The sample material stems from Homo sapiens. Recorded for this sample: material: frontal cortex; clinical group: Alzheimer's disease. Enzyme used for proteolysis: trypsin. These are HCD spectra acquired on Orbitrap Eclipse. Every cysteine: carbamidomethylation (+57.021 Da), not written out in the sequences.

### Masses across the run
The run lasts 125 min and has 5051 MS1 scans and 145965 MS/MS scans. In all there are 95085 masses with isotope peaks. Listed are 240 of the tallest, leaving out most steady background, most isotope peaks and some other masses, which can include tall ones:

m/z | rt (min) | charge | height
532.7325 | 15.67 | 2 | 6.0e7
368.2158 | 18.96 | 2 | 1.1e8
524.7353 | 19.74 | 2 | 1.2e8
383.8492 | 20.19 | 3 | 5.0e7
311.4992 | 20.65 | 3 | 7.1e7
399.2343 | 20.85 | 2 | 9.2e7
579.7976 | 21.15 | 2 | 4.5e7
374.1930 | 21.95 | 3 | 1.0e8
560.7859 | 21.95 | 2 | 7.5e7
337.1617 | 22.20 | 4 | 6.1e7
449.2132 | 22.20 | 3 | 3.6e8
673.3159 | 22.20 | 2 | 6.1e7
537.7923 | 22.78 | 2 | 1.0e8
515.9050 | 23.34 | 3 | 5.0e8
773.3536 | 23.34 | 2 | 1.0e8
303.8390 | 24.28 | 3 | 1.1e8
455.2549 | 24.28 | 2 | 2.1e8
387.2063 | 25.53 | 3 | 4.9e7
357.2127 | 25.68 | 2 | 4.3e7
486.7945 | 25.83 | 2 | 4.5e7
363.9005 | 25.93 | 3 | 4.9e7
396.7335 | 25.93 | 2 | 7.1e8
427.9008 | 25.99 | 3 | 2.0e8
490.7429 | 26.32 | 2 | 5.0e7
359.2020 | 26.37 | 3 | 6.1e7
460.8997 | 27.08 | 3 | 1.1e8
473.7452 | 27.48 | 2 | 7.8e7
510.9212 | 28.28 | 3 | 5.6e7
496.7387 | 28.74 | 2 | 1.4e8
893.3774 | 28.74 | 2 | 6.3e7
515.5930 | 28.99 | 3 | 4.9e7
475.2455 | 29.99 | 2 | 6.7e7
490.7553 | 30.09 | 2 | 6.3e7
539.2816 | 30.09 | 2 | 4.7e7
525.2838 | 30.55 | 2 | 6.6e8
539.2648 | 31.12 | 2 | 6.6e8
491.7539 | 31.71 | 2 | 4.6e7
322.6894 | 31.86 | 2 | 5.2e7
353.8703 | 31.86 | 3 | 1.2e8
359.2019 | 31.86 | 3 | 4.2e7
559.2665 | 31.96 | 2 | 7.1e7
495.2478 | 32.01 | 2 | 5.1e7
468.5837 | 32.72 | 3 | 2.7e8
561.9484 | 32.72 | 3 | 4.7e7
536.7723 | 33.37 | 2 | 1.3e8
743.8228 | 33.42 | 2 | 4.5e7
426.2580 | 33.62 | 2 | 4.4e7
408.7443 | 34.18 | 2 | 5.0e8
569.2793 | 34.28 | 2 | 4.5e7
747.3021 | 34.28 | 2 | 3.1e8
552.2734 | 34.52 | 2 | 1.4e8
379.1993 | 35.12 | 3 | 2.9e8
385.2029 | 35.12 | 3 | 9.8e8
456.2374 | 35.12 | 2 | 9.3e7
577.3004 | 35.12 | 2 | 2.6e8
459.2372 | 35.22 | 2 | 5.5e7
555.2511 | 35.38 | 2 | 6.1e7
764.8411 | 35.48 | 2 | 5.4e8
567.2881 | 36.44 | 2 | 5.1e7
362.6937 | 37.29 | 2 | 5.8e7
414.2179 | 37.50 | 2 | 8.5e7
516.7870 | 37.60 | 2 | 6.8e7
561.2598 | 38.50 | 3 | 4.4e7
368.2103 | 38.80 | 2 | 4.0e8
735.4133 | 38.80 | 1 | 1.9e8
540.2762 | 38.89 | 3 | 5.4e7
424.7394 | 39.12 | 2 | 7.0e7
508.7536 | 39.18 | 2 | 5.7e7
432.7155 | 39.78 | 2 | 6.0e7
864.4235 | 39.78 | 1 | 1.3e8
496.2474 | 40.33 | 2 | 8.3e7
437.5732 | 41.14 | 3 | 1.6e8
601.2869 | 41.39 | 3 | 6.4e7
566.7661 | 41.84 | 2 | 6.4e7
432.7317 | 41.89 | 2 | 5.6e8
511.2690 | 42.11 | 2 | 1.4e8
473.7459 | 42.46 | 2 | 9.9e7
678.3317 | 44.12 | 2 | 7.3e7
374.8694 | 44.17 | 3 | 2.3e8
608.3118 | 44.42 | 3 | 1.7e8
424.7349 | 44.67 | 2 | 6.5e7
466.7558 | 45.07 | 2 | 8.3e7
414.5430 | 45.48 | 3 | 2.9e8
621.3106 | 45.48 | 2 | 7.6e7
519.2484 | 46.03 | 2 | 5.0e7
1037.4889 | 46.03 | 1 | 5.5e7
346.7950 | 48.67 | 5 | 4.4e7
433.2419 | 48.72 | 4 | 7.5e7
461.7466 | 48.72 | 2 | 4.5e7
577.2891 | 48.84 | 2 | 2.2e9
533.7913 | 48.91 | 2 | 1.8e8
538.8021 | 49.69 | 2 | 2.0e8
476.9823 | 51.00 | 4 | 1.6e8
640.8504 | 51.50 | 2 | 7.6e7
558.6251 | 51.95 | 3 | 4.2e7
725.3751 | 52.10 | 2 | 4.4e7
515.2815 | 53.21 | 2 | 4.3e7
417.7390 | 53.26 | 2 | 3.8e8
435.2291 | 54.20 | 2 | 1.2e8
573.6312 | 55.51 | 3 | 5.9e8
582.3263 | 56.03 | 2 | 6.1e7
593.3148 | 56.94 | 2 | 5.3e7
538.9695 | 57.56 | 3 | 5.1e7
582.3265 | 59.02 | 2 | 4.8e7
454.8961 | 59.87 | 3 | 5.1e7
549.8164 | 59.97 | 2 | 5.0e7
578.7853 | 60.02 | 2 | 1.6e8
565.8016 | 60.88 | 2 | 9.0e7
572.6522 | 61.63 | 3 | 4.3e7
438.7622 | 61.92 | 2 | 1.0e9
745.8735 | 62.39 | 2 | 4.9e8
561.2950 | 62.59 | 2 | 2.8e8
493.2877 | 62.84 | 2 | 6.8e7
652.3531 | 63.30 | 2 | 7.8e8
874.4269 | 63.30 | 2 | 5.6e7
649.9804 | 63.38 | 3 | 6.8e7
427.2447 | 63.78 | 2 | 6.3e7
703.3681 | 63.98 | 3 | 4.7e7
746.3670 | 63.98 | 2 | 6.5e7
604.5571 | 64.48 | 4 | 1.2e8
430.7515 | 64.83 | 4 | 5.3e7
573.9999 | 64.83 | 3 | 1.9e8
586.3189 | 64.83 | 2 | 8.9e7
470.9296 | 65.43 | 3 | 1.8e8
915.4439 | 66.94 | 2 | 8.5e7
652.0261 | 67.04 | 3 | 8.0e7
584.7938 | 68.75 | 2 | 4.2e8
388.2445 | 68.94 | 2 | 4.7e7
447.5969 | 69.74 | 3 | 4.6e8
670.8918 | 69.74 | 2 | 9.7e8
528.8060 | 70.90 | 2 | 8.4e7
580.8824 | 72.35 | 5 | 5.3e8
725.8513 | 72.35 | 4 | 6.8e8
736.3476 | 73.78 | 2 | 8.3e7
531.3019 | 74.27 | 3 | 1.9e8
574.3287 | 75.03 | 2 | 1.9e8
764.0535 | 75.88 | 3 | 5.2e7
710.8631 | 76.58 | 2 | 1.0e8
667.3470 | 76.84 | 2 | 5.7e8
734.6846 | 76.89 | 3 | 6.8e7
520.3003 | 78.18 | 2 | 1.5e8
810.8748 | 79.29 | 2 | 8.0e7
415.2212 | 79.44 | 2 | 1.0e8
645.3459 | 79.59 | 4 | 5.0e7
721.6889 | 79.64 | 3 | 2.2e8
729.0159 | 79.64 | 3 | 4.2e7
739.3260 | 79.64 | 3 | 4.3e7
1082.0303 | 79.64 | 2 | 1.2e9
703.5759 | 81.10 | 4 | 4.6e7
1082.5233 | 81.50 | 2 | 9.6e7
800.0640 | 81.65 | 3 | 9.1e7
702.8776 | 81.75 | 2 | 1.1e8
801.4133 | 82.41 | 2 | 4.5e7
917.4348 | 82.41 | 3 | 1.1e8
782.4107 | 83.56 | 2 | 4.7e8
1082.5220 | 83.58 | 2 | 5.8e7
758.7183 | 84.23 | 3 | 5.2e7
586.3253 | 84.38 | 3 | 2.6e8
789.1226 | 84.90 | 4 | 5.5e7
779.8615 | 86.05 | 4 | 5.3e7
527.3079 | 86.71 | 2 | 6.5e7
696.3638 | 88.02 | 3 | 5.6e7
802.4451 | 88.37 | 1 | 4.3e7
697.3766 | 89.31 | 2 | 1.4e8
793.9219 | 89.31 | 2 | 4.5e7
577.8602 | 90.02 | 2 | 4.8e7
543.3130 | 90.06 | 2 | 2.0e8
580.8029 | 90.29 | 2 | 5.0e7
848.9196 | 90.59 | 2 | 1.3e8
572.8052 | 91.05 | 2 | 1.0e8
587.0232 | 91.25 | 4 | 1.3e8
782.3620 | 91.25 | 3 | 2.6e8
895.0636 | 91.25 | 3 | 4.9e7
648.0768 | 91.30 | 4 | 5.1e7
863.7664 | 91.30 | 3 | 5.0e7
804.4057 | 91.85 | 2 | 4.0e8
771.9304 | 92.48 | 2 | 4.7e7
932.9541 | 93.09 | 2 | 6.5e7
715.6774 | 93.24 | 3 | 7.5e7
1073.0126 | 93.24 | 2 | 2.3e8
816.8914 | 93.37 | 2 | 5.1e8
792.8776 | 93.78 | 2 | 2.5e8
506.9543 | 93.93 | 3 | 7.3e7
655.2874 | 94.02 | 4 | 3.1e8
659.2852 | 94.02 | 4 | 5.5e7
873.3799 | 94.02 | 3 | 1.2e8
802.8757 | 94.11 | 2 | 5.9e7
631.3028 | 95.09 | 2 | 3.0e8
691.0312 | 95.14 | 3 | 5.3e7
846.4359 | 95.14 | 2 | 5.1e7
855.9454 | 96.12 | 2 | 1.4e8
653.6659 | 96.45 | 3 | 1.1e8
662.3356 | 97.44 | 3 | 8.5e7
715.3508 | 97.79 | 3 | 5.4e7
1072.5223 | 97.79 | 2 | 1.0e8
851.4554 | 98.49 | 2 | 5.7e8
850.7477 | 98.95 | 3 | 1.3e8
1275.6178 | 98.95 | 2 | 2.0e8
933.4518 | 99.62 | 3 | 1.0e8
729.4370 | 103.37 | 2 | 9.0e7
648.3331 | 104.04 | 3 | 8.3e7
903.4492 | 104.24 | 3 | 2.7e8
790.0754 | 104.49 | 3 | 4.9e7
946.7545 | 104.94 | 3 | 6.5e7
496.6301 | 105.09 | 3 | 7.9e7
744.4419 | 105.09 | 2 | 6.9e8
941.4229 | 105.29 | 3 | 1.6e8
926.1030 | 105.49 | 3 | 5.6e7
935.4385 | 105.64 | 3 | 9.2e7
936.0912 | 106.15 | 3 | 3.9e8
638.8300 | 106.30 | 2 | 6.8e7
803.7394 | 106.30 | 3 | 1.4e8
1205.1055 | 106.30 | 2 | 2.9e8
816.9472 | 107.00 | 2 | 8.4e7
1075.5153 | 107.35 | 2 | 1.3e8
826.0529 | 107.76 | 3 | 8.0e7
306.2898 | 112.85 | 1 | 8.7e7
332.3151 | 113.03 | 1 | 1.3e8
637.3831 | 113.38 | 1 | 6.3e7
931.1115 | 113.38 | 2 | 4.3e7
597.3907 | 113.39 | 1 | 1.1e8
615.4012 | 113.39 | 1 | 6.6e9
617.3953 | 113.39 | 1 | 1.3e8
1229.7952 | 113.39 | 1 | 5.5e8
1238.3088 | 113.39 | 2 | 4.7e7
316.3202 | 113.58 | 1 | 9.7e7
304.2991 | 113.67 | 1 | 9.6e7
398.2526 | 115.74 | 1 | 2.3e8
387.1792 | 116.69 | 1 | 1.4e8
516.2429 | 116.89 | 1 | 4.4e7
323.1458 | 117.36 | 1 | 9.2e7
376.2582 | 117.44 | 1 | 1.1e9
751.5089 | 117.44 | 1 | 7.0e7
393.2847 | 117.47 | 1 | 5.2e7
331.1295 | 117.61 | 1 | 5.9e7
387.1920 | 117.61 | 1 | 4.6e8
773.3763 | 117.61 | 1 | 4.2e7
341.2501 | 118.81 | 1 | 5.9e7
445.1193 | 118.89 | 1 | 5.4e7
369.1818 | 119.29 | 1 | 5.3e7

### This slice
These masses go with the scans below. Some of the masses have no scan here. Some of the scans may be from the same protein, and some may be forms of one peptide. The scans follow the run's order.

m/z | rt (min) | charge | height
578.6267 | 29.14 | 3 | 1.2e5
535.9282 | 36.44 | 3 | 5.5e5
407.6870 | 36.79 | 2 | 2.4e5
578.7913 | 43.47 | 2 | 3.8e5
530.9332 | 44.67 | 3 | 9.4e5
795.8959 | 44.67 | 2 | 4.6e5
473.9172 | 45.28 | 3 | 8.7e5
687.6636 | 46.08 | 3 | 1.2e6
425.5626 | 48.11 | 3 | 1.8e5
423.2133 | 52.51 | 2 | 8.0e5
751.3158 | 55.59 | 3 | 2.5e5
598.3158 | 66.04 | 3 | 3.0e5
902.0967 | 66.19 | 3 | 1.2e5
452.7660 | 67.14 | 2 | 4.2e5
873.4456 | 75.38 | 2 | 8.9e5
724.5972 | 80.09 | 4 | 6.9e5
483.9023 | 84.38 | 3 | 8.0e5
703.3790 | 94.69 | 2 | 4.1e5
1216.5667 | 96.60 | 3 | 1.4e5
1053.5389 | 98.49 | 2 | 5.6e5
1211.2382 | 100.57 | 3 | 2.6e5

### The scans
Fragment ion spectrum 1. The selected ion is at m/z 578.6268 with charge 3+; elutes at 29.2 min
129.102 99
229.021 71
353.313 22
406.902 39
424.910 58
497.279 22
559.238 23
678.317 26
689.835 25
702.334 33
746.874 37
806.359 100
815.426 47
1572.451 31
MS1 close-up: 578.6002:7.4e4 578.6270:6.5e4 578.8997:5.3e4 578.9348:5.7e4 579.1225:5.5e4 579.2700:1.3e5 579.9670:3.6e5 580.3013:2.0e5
Candidate: KKADGSDLISTDAEQR
Confidence: probable
Source protein: PEX5-related protein (PEX5L, Q8IYB4)
Fragment assignments:
b2++ 129.102
b7 702.334
y7 806.359
b8 815.426

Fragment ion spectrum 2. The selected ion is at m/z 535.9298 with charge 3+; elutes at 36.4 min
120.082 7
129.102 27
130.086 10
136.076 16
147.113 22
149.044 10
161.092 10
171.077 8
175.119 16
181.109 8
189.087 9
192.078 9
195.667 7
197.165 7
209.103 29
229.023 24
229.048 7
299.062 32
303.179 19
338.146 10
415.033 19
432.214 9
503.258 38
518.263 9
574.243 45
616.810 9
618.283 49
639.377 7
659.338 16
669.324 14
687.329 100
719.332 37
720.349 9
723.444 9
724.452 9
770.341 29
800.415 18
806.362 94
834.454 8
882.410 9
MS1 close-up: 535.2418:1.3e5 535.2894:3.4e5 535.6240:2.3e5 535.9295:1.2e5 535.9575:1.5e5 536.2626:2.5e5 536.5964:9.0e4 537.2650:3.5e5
Against scan 1, this peptide measures about 128.09 Da lighter. Shared peaks include that scan's y7. Moved by the same mass: that scan's b7 to 574.243 (b6 here), b8 to 687.329 (b7 here).
Candidate: KADGSDLISTDAEQR
Confidence: confident
Source protein: PEX5-related protein (PEX5L, Q8IYB4)
Fragment assignments:
internal ST-CO 161.092
internal ST-H2O 171.077
y1 175.119
internal ST 189.087
y2 303.179
y3 432.214
y4 503.258
b6 574.243
y5 618.283
a7 659.338
b7-H2O 669.324
b7 687.329
y6 719.332
b8 800.415
y7 806.362

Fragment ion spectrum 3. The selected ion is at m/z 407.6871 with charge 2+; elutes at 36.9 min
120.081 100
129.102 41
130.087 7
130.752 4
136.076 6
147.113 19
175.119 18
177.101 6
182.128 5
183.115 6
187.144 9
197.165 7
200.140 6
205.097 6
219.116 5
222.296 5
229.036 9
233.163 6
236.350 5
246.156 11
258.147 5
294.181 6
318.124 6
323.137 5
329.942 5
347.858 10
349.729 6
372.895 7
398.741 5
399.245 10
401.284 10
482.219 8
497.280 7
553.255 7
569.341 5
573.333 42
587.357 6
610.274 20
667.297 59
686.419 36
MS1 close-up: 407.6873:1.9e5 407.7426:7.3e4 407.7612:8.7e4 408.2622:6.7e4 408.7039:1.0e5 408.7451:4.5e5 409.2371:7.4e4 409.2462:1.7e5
Candidate: FGGAFCR
Confidence: probable
Source protein: Transcriptional regulator protein Pur-beta (PURB, Q96QR8)
Fragment assignments:
imm F 120.081
y1 175.119
a2 177.101
b2 205.097
y2-NH3 318.124
y3 482.219
y4 553.255
y5 610.274
y6 667.297

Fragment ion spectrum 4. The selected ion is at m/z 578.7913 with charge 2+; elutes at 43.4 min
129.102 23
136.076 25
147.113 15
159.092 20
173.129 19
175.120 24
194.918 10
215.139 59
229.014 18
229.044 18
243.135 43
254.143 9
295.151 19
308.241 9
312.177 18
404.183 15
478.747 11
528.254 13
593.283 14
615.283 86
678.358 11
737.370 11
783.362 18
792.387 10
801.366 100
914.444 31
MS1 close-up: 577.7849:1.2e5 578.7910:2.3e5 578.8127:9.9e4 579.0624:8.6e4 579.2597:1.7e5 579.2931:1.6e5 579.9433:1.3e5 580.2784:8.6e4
Candidate: ELLWSSEHR
Confidence: confident
Source protein: PEX5-related protein (PEX5L, Q8IYB4)
Fragment assignments:
imm W 159.092
y1 175.120
a2 215.139
b2 243.135
y2-NH3 295.151
y2 312.177
y4 528.254
y5 615.283
y6-H2O 783.362
y6 801.366
y7 914.444

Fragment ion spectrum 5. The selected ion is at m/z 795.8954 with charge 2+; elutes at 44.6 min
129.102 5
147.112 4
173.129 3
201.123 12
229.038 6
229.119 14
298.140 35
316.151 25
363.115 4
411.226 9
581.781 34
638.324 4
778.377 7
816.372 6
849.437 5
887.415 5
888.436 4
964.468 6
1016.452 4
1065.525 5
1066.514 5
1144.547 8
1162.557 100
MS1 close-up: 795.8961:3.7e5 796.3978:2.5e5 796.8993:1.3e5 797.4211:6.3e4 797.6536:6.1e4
Candidate: DLSIPTDASSEKAEK
Confidence: confident
Source protein: Microtubule-associated protein 2 (MAP2, P11137)
Fragment assignments:
y1-H2O 129.102
y1 147.112
a2 201.123
b2 229.119
b3-H2O 298.140
b3 316.151
b4-H2O 411.226
y11++ 581.781
y12++ 638.324
y8 849.437
y9 964.468
y10 1065.525
y11-H2O 1144.547
y11 1162.557

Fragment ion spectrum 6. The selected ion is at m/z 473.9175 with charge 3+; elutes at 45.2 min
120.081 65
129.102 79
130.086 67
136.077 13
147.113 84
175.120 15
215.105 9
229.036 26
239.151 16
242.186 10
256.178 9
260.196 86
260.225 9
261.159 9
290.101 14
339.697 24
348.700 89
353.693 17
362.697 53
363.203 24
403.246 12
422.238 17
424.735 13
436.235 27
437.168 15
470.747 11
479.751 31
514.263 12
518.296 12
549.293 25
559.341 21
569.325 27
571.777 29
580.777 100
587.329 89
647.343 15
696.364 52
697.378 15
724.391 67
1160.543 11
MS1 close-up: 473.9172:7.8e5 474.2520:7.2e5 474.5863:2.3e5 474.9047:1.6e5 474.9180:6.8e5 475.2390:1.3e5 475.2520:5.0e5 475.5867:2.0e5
Candidate: VRFPSHFSSDLK
Confidence: confident
Source protein: cAMP-dependent protein kinase catalytic subunit beta (PRKACB, P22694) (or a close relative)
Fragment assignments:
b2-NH3++ 120.081
y1-H2O 129.102
y1-NH3 130.086
y1 147.113
b2-NH3 239.151
y2-H2O 242.186
b2 256.178
y2 260.196
internal SSD 290.101
b6-H2O++ 353.693
b6++ 362.697
b3 403.246
b7++ 436.235
internal FSSD 437.168
b8-H2O++ 470.747
b8++ 479.751
b9-H2O++ 514.263
y5 549.293
b5-H2O 569.325
b10-H2O++ 571.777
b10++ 580.777
b5 587.329
y6 696.364
b6 724.391
b10 1160.543

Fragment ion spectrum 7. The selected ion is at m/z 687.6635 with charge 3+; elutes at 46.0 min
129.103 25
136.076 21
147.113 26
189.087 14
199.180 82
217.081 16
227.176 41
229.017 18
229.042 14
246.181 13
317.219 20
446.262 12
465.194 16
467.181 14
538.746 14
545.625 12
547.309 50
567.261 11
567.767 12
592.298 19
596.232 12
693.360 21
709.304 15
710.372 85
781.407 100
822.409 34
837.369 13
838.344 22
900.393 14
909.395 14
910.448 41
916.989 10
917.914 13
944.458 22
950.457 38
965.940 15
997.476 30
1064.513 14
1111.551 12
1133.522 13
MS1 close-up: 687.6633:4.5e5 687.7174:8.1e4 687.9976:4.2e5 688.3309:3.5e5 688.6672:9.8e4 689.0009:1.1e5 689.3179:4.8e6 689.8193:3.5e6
Candidate: LLEAHEEQNSEAYTEAVK
Confidence: confident
Source protein: Beta-soluble NSF attachment protein (NAPB, Q9H115)
Fragment assignments:
y1-H2O 129.103
imm Y 136.076
y1 147.113
internal SE-CO 189.087
a2 199.180
internal SE 217.081
b2 227.176
y2 246.181
y3 317.219
y4 446.262
y5 547.309
b10-H2O++ 567.261
b10-H2O++ 13C 567.767
b6 693.360
y6 710.372
y7 781.407
b7 822.409
y16-NH3++ 909.395
y8 910.448
y16++ 917.914
b8 950.457
y17-NH3++ 965.940
y9 997.476
b9 1064.513
b10-H2O 1133.522

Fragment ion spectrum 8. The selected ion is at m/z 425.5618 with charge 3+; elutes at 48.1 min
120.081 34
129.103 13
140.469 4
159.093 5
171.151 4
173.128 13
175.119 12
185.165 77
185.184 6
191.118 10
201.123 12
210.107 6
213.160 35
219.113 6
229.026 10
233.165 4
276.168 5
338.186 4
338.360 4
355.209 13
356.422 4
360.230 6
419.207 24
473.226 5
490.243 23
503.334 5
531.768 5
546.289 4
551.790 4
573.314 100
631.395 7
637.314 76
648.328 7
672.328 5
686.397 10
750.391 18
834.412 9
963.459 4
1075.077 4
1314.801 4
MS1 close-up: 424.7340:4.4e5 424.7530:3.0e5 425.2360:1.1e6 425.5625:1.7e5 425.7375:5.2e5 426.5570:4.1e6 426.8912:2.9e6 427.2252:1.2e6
Candidate: LVVEWDKETR
Confidence: confident
Source protein: Ubiquitin carboxyl-terminal hydrolase 31 (USP31, Q70CQ4)
Fragment assignments:
imm W 159.093
y1 175.119
a2 185.165
b2 213.160
y2 276.168
y7-H2O++ 473.226
y8++ 531.768
y5 648.328
y6 834.412
y7 963.459

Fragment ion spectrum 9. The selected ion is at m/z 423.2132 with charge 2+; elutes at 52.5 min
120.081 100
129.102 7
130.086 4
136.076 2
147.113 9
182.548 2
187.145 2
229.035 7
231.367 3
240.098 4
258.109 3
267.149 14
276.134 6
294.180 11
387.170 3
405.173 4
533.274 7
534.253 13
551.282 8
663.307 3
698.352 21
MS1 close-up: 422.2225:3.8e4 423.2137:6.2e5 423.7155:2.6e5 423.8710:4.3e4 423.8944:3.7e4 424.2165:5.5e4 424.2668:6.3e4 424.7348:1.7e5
Candidate: GEAFFFK
Confidence: possible
Source protein: Matrix metalloproteinase-17 (MMP17, Q9ULZ9), if the peptide is right
Fragment assignments:
imm F 120.081
y1-H2O 129.102
y1-NH3 130.086
y1 147.113
b3-H2O 240.098
b3 258.109
y2 294.180
b4-H2O 387.170
b4 405.173

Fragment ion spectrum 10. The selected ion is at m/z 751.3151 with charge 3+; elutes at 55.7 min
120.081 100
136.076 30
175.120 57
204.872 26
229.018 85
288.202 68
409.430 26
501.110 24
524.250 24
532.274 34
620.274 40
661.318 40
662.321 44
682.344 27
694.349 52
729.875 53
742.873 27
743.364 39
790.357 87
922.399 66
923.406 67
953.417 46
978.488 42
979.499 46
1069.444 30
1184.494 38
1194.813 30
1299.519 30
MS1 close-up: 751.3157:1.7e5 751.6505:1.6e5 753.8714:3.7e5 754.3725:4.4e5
Candidate: FRGSGDTSNFDDYEEEDIR
Confidence: confident
Source protein: cAMP-dependent protein kinase catalytic subunit beta (PRKACB, P22694)
Fragment assignments:
imm F 120.081
imm Y 136.076
y1 175.120
y2 288.202
y4 532.274
b6 620.274
y5 661.318
y6 790.357
b9 922.399
b9 13C 923.406
y7 953.417
b11 1184.494
b12 1299.519

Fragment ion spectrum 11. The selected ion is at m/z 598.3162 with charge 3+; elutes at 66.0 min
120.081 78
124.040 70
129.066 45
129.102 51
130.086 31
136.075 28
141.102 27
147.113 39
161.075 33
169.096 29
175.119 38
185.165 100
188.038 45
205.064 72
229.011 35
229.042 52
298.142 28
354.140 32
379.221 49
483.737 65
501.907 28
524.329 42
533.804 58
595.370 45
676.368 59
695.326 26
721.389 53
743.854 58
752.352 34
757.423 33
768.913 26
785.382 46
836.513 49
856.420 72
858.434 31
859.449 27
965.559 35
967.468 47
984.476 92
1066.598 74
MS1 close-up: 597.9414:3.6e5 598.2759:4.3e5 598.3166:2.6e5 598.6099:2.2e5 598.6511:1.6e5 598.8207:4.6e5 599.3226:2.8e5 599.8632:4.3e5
Candidate: GAQGQGEVTEQLAHLVR
Confidence: confident
Source protein: Ubiquitin carboxyl-terminal hydrolase 31 (USP31, Q70CQ4)
Fragment assignments:
b2 129.066
y1 175.119
y4 524.329
y9++ 533.804
y5 595.370
y12++ 676.368
b14-NH3++ 695.326
y14++ 768.913
y7 836.513
y16-H2O++ 859.449
y8 965.559
y9 1066.598

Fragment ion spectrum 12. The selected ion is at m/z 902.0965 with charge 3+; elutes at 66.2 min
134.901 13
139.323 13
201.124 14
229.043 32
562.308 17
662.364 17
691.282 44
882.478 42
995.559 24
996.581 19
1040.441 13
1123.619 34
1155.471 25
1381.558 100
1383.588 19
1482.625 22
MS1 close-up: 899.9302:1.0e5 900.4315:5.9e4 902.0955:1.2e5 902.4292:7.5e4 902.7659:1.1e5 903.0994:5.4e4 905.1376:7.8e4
Candidate: KASNPVEVGIQVTPEDDDCLSTSSR
Confidence: probable
Source protein: BCL11 transcription factor A (BCL11A, Q9H165)
Fragment assignments:
internal VT 201.124
b11++ 562.308
b13++ 662.364
y12++ 691.282
b9 882.478
b10 995.559
y9 1040.441
b11 1123.619
y10 1155.471
y12 1381.558
y13 1482.625

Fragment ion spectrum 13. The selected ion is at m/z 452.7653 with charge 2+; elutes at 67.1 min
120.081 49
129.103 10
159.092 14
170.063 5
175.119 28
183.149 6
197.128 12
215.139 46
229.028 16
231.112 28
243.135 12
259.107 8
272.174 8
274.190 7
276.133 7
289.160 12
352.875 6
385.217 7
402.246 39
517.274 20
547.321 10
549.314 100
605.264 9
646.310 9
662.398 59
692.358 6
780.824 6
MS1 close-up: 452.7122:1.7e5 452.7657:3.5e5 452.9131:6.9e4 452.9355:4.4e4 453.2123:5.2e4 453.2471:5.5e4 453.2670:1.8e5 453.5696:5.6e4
Candidate: ELIFQVR
Confidence: confident
Source protein: GTP-binding protein Rit2 (RIT2, Q99578)
Fragment assignments:
imm F 120.081
y1 175.119
a2 215.139
b2 243.135
y2 274.190
internal FQ 276.133
y3-NH3 385.217
y3 402.246
y4 549.314
y5 662.398

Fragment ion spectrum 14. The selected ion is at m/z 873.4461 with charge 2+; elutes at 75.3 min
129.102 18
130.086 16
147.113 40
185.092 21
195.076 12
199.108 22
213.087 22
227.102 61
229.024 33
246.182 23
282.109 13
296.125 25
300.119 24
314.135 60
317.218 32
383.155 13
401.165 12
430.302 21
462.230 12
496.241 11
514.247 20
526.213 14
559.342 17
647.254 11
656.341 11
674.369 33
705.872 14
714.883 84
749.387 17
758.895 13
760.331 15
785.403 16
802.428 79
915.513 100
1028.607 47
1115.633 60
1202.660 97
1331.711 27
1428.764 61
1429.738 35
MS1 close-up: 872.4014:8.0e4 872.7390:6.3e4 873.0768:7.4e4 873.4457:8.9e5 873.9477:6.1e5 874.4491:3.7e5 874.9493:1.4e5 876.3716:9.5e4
Candidate: ETSPESSLIQDEIAVK
Confidence: confident
Source protein: Microtubule-associated protein 2 (MAP2, P11137)
Fragment assignments:
y1-H2O 129.102
y1-NH3 130.086
y1 147.113
internal SP 185.092
internal PE-CO 199.108
b2-H2O 213.087
internal PE 227.102
y2 246.182
internal SPE-H2O 296.125
b3-H2O 300.119
internal SPE 314.135
y3 317.218
internal SPES 401.165
y4 430.302
b5-H2O 526.213
y5 559.342
y6 674.369
y13-H2O++ 705.872
y13++ 714.883
y14-H2O++ 749.387
y7-NH3 785.403
y7 802.428
y8 915.513
y9 1028.607
y10 1115.633
y11 1202.660
y12 1331.711
y13 1428.764

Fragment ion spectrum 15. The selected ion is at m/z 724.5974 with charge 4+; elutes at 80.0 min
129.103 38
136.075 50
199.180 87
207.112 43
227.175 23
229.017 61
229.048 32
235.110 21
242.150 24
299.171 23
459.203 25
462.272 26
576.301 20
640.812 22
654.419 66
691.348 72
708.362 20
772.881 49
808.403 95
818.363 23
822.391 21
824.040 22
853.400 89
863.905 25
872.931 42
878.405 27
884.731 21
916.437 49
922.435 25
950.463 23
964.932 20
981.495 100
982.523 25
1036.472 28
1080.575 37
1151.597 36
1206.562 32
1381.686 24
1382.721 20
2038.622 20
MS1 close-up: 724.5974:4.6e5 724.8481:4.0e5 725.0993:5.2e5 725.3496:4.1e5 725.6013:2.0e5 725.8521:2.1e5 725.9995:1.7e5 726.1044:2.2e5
Compared with scan 7, the neutral mass is about 834.39 Da heavier. Recurring here: scan 7's b2, b7 and b8. Moved by the same mass: scan 7's y1 to 981.495 (y8 here), y2 to 1080.575 (y9 here), y3 to 1151.597 (y10 here), y5 to 1381.686 (y12 here).
Candidate: LLEAHEEQNSEAYTEAVKEFDSISR
Confidence: confident
Source protein: Beta-soluble NSF attachment protein (NAPB, Q9H115)
Fragment assignments:
imm Y 136.075
a2 199.180
b2 227.175
y4 462.272
y10++ 576.301
y12++ 691.348
y13++ 772.881
y14++ 808.403
b7 822.391
y7 853.400
y15-H2O++ 863.905
y15++ 872.931
y16++ 916.437
b8 950.463
y17-NH3++ 964.932
y8 981.495
y9 1080.575
y10 1151.597
y12 1381.686

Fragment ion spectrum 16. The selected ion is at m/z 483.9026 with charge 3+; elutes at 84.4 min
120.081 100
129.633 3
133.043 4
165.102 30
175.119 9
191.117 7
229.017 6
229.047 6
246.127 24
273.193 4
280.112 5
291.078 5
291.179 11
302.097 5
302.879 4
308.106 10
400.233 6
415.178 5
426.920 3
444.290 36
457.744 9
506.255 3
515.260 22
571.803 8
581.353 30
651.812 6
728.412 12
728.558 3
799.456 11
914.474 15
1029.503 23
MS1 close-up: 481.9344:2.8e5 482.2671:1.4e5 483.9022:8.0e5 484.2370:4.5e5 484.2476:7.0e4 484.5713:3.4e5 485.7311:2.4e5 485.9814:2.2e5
Candidate: FCIDDAFHGLVR
Confidence: confident
Source protein: GTP-binding protein Rit2 (RIT2, Q99578)
Fragment assignments:
imm F 120.081
imm C(cam) 133.043
y1 175.119
a2 280.112
y5++ 291.179
internal DDA 302.097
b2 308.106
y7++ 400.233
y4 444.290
y8++ 457.744
y9-H2O++ 506.255
y9++ 515.260
y10++ 571.803
y5 581.353
y11++ 651.812
y6 728.412
y7 799.456
y8 914.474
y9 1029.503

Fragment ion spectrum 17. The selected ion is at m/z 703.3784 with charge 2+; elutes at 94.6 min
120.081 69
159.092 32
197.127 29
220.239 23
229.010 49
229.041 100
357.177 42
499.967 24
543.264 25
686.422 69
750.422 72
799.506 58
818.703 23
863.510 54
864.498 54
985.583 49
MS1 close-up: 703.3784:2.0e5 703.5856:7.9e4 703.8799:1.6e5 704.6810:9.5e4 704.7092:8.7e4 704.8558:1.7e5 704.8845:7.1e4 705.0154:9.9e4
Candidate: LDQWLTTM(+15.99)LLR
Confidence: probable
Source protein: Beta-soluble NSF attachment protein (NAPB, Q9H115) (or a close relative)
Fragment assignments:
imm W 159.092
b3 357.177
b4 543.264
y6-CH4SO 686.422
y6 750.422
y7-CH4SO 799.506
y7 863.510
y8-CH4SO 985.583

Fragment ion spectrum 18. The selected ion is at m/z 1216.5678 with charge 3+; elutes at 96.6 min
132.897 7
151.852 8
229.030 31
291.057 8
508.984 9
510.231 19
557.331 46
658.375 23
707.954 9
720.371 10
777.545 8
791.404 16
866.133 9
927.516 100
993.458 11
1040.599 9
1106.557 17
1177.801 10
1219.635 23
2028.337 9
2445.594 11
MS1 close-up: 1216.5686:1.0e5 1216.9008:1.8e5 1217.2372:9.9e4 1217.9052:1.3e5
Candidate: GHDLSPLASDILTNTSGSM(+15.99)DEGDDYLPATTPALEK
Confidence: probable
Source protein: Microtubule-associated protein 2 (MAP2, P11137)
Fragment assignments:
b5 510.231
y5 557.331
y6 658.375
b7 720.371
b8 791.404
y9 927.516
b10 993.458
y10 1040.599
b11 1106.557
b12 1219.635

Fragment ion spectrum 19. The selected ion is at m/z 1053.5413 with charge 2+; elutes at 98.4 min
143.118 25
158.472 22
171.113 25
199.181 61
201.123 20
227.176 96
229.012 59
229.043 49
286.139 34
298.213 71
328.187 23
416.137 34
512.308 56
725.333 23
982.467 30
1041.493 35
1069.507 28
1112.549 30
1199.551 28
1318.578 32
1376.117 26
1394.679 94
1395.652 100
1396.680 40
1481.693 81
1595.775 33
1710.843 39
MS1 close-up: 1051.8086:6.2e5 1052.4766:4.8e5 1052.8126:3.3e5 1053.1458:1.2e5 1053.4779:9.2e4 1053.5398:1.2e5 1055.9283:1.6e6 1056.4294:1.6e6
Candidate: LIAVDISPVESTGVSHFATY
Confidence: probable
Source protein: sn-1-specific diacylglycerol lipase ABHD11 (ABHD11, Q8NFV4)
Fragment assignments:
internal AV-CO 143.118
internal AV 171.113
a2 199.181
internal IS 201.123
b2 227.176
internal AVD 286.139
b3 298.213
internal VDI 328.187
b5 512.308
y6 725.333
y9 982.467
y10 1069.507
y13 1394.679
y14 1481.693

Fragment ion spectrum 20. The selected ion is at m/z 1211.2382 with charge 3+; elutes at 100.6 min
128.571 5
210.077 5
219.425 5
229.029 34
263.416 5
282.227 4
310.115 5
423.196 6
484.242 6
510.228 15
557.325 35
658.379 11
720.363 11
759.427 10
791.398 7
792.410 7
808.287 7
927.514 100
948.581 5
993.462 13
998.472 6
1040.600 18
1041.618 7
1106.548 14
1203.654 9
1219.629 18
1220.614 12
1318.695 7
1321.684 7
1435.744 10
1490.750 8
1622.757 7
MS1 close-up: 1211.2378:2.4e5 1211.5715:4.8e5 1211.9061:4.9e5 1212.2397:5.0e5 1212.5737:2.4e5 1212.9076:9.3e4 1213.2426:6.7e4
Compared with scan 18, the neutral mass is about 15.99 Da lighter. The peaks in common include scan 18's b8, b10, b11, b12, y5, y6, y9 and y10.
Candidate: GHDLSPLASDILTNTSGSMDEGDDYLPATTPALEK
Confidence: probable
Source protein: Microtubule-associated protein 2 (MAP2, P11137)
Fragment assignments:
b3 310.115
b4 423.196
internal PLASD 484.242
b5 510.228
y5 557.325
y6 658.379
b7 720.363
y7 759.427
b8 791.398
y9 927.514
b10 993.462
y10 1040.600
b11 1106.548
y11 1203.654
b12 1219.629
y12 1318.695
y14 1490.750

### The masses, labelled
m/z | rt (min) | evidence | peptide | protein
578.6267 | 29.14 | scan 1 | KKADGSDLISTDAEQR | PEX5L
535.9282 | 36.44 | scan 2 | KADGSDLISTDAEQR | PEX5L
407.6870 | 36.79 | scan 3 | FGGAFCR | PURB
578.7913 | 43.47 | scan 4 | ELLWSSEHR | PEX5L
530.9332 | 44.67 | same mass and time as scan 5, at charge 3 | DLSIPTDASSEKAEK | MAP2
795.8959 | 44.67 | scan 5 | DLSIPTDASSEKAEK | MAP2
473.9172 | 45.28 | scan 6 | VRFPSHFSSDLK | PRKACB (or a close relative)
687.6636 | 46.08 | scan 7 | LLEAHEEQNSEAYTEAVK | NAPB
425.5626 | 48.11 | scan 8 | LVVEWDKETR | USP31
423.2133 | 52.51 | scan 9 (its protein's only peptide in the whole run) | GEAFFFK (uncertain) | MMP17, if the peptide is right (rests on one peptide)
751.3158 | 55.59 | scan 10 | FRGSGDTSNFDDYEEEDIR | PRKACB
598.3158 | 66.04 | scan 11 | GAQGQGEVTEQLAHLVR | USP31
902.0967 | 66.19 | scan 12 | KASNPVEVGIQVTPEDDDCLSTSSR | BCL11A
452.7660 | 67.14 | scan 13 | ELIFQVR | RIT2
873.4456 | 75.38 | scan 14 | ETSPESSLIQDEIAVK | MAP2
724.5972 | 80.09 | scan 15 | LLEAHEEQNSEAYTEAVKEFDSISR | NAPB
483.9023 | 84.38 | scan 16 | FCIDDAFHGLVR | RIT2
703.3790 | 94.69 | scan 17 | LDQWLTTM(+15.99)LLR | NAPB (or a close relative)
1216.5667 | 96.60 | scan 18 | GHDLSPLASDILTNTSGSM(+15.99)DEGDDYLPATTPALEK | MAP2
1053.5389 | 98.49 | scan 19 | LIAVDISPVESTGVSHFATY | ABHD11
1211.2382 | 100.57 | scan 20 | GHDLSPLASDILTNTSGSMDEGDDYLPATTPALEK | MAP2

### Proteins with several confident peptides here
- Scans 1, 2 and 4: 3 peptides of PEX5-related protein (PEX5L, Q8IYB4). These scans cover residues 139-154 and 207-215 of its 626 residues.
- Scans 5, 14, 18 and 20: 3 peptides of Microtubule-associated protein 2 (MAP2, P11137). These scans cover residues 721-755, 1003-1017 and 1153-1168 of its 1827 residues.
- Scans 6 and 10: 2 peptides of cAMP-dependent protein kinase catalytic subunit beta (PRKACB, P22694). These scans cover residues 256-267 and 319-337 of its 351 residues. 1 of the peptides could also come from a close relative.
- Scans 7, 15 and 17: 3 peptides of Beta-soluble NSF attachment protein (NAPB, Q9H115). These scans cover residues 247-282 of its 298 residues. 1 of the peptides could also come from a close relative.
- Scans 8 and 11: 2 peptides of Ubiquitin carboxyl-terminal hydrolase 31 (USP31, Q70CQ4). These scans cover residues 179-195 and 556-565 of its 1352 residues.
- Scans 13 and 16: 2 peptides of GTP-binding protein Rit2 (RIT2, Q99578). These scans cover residues 115-121 and 168-179 of its 217 residues.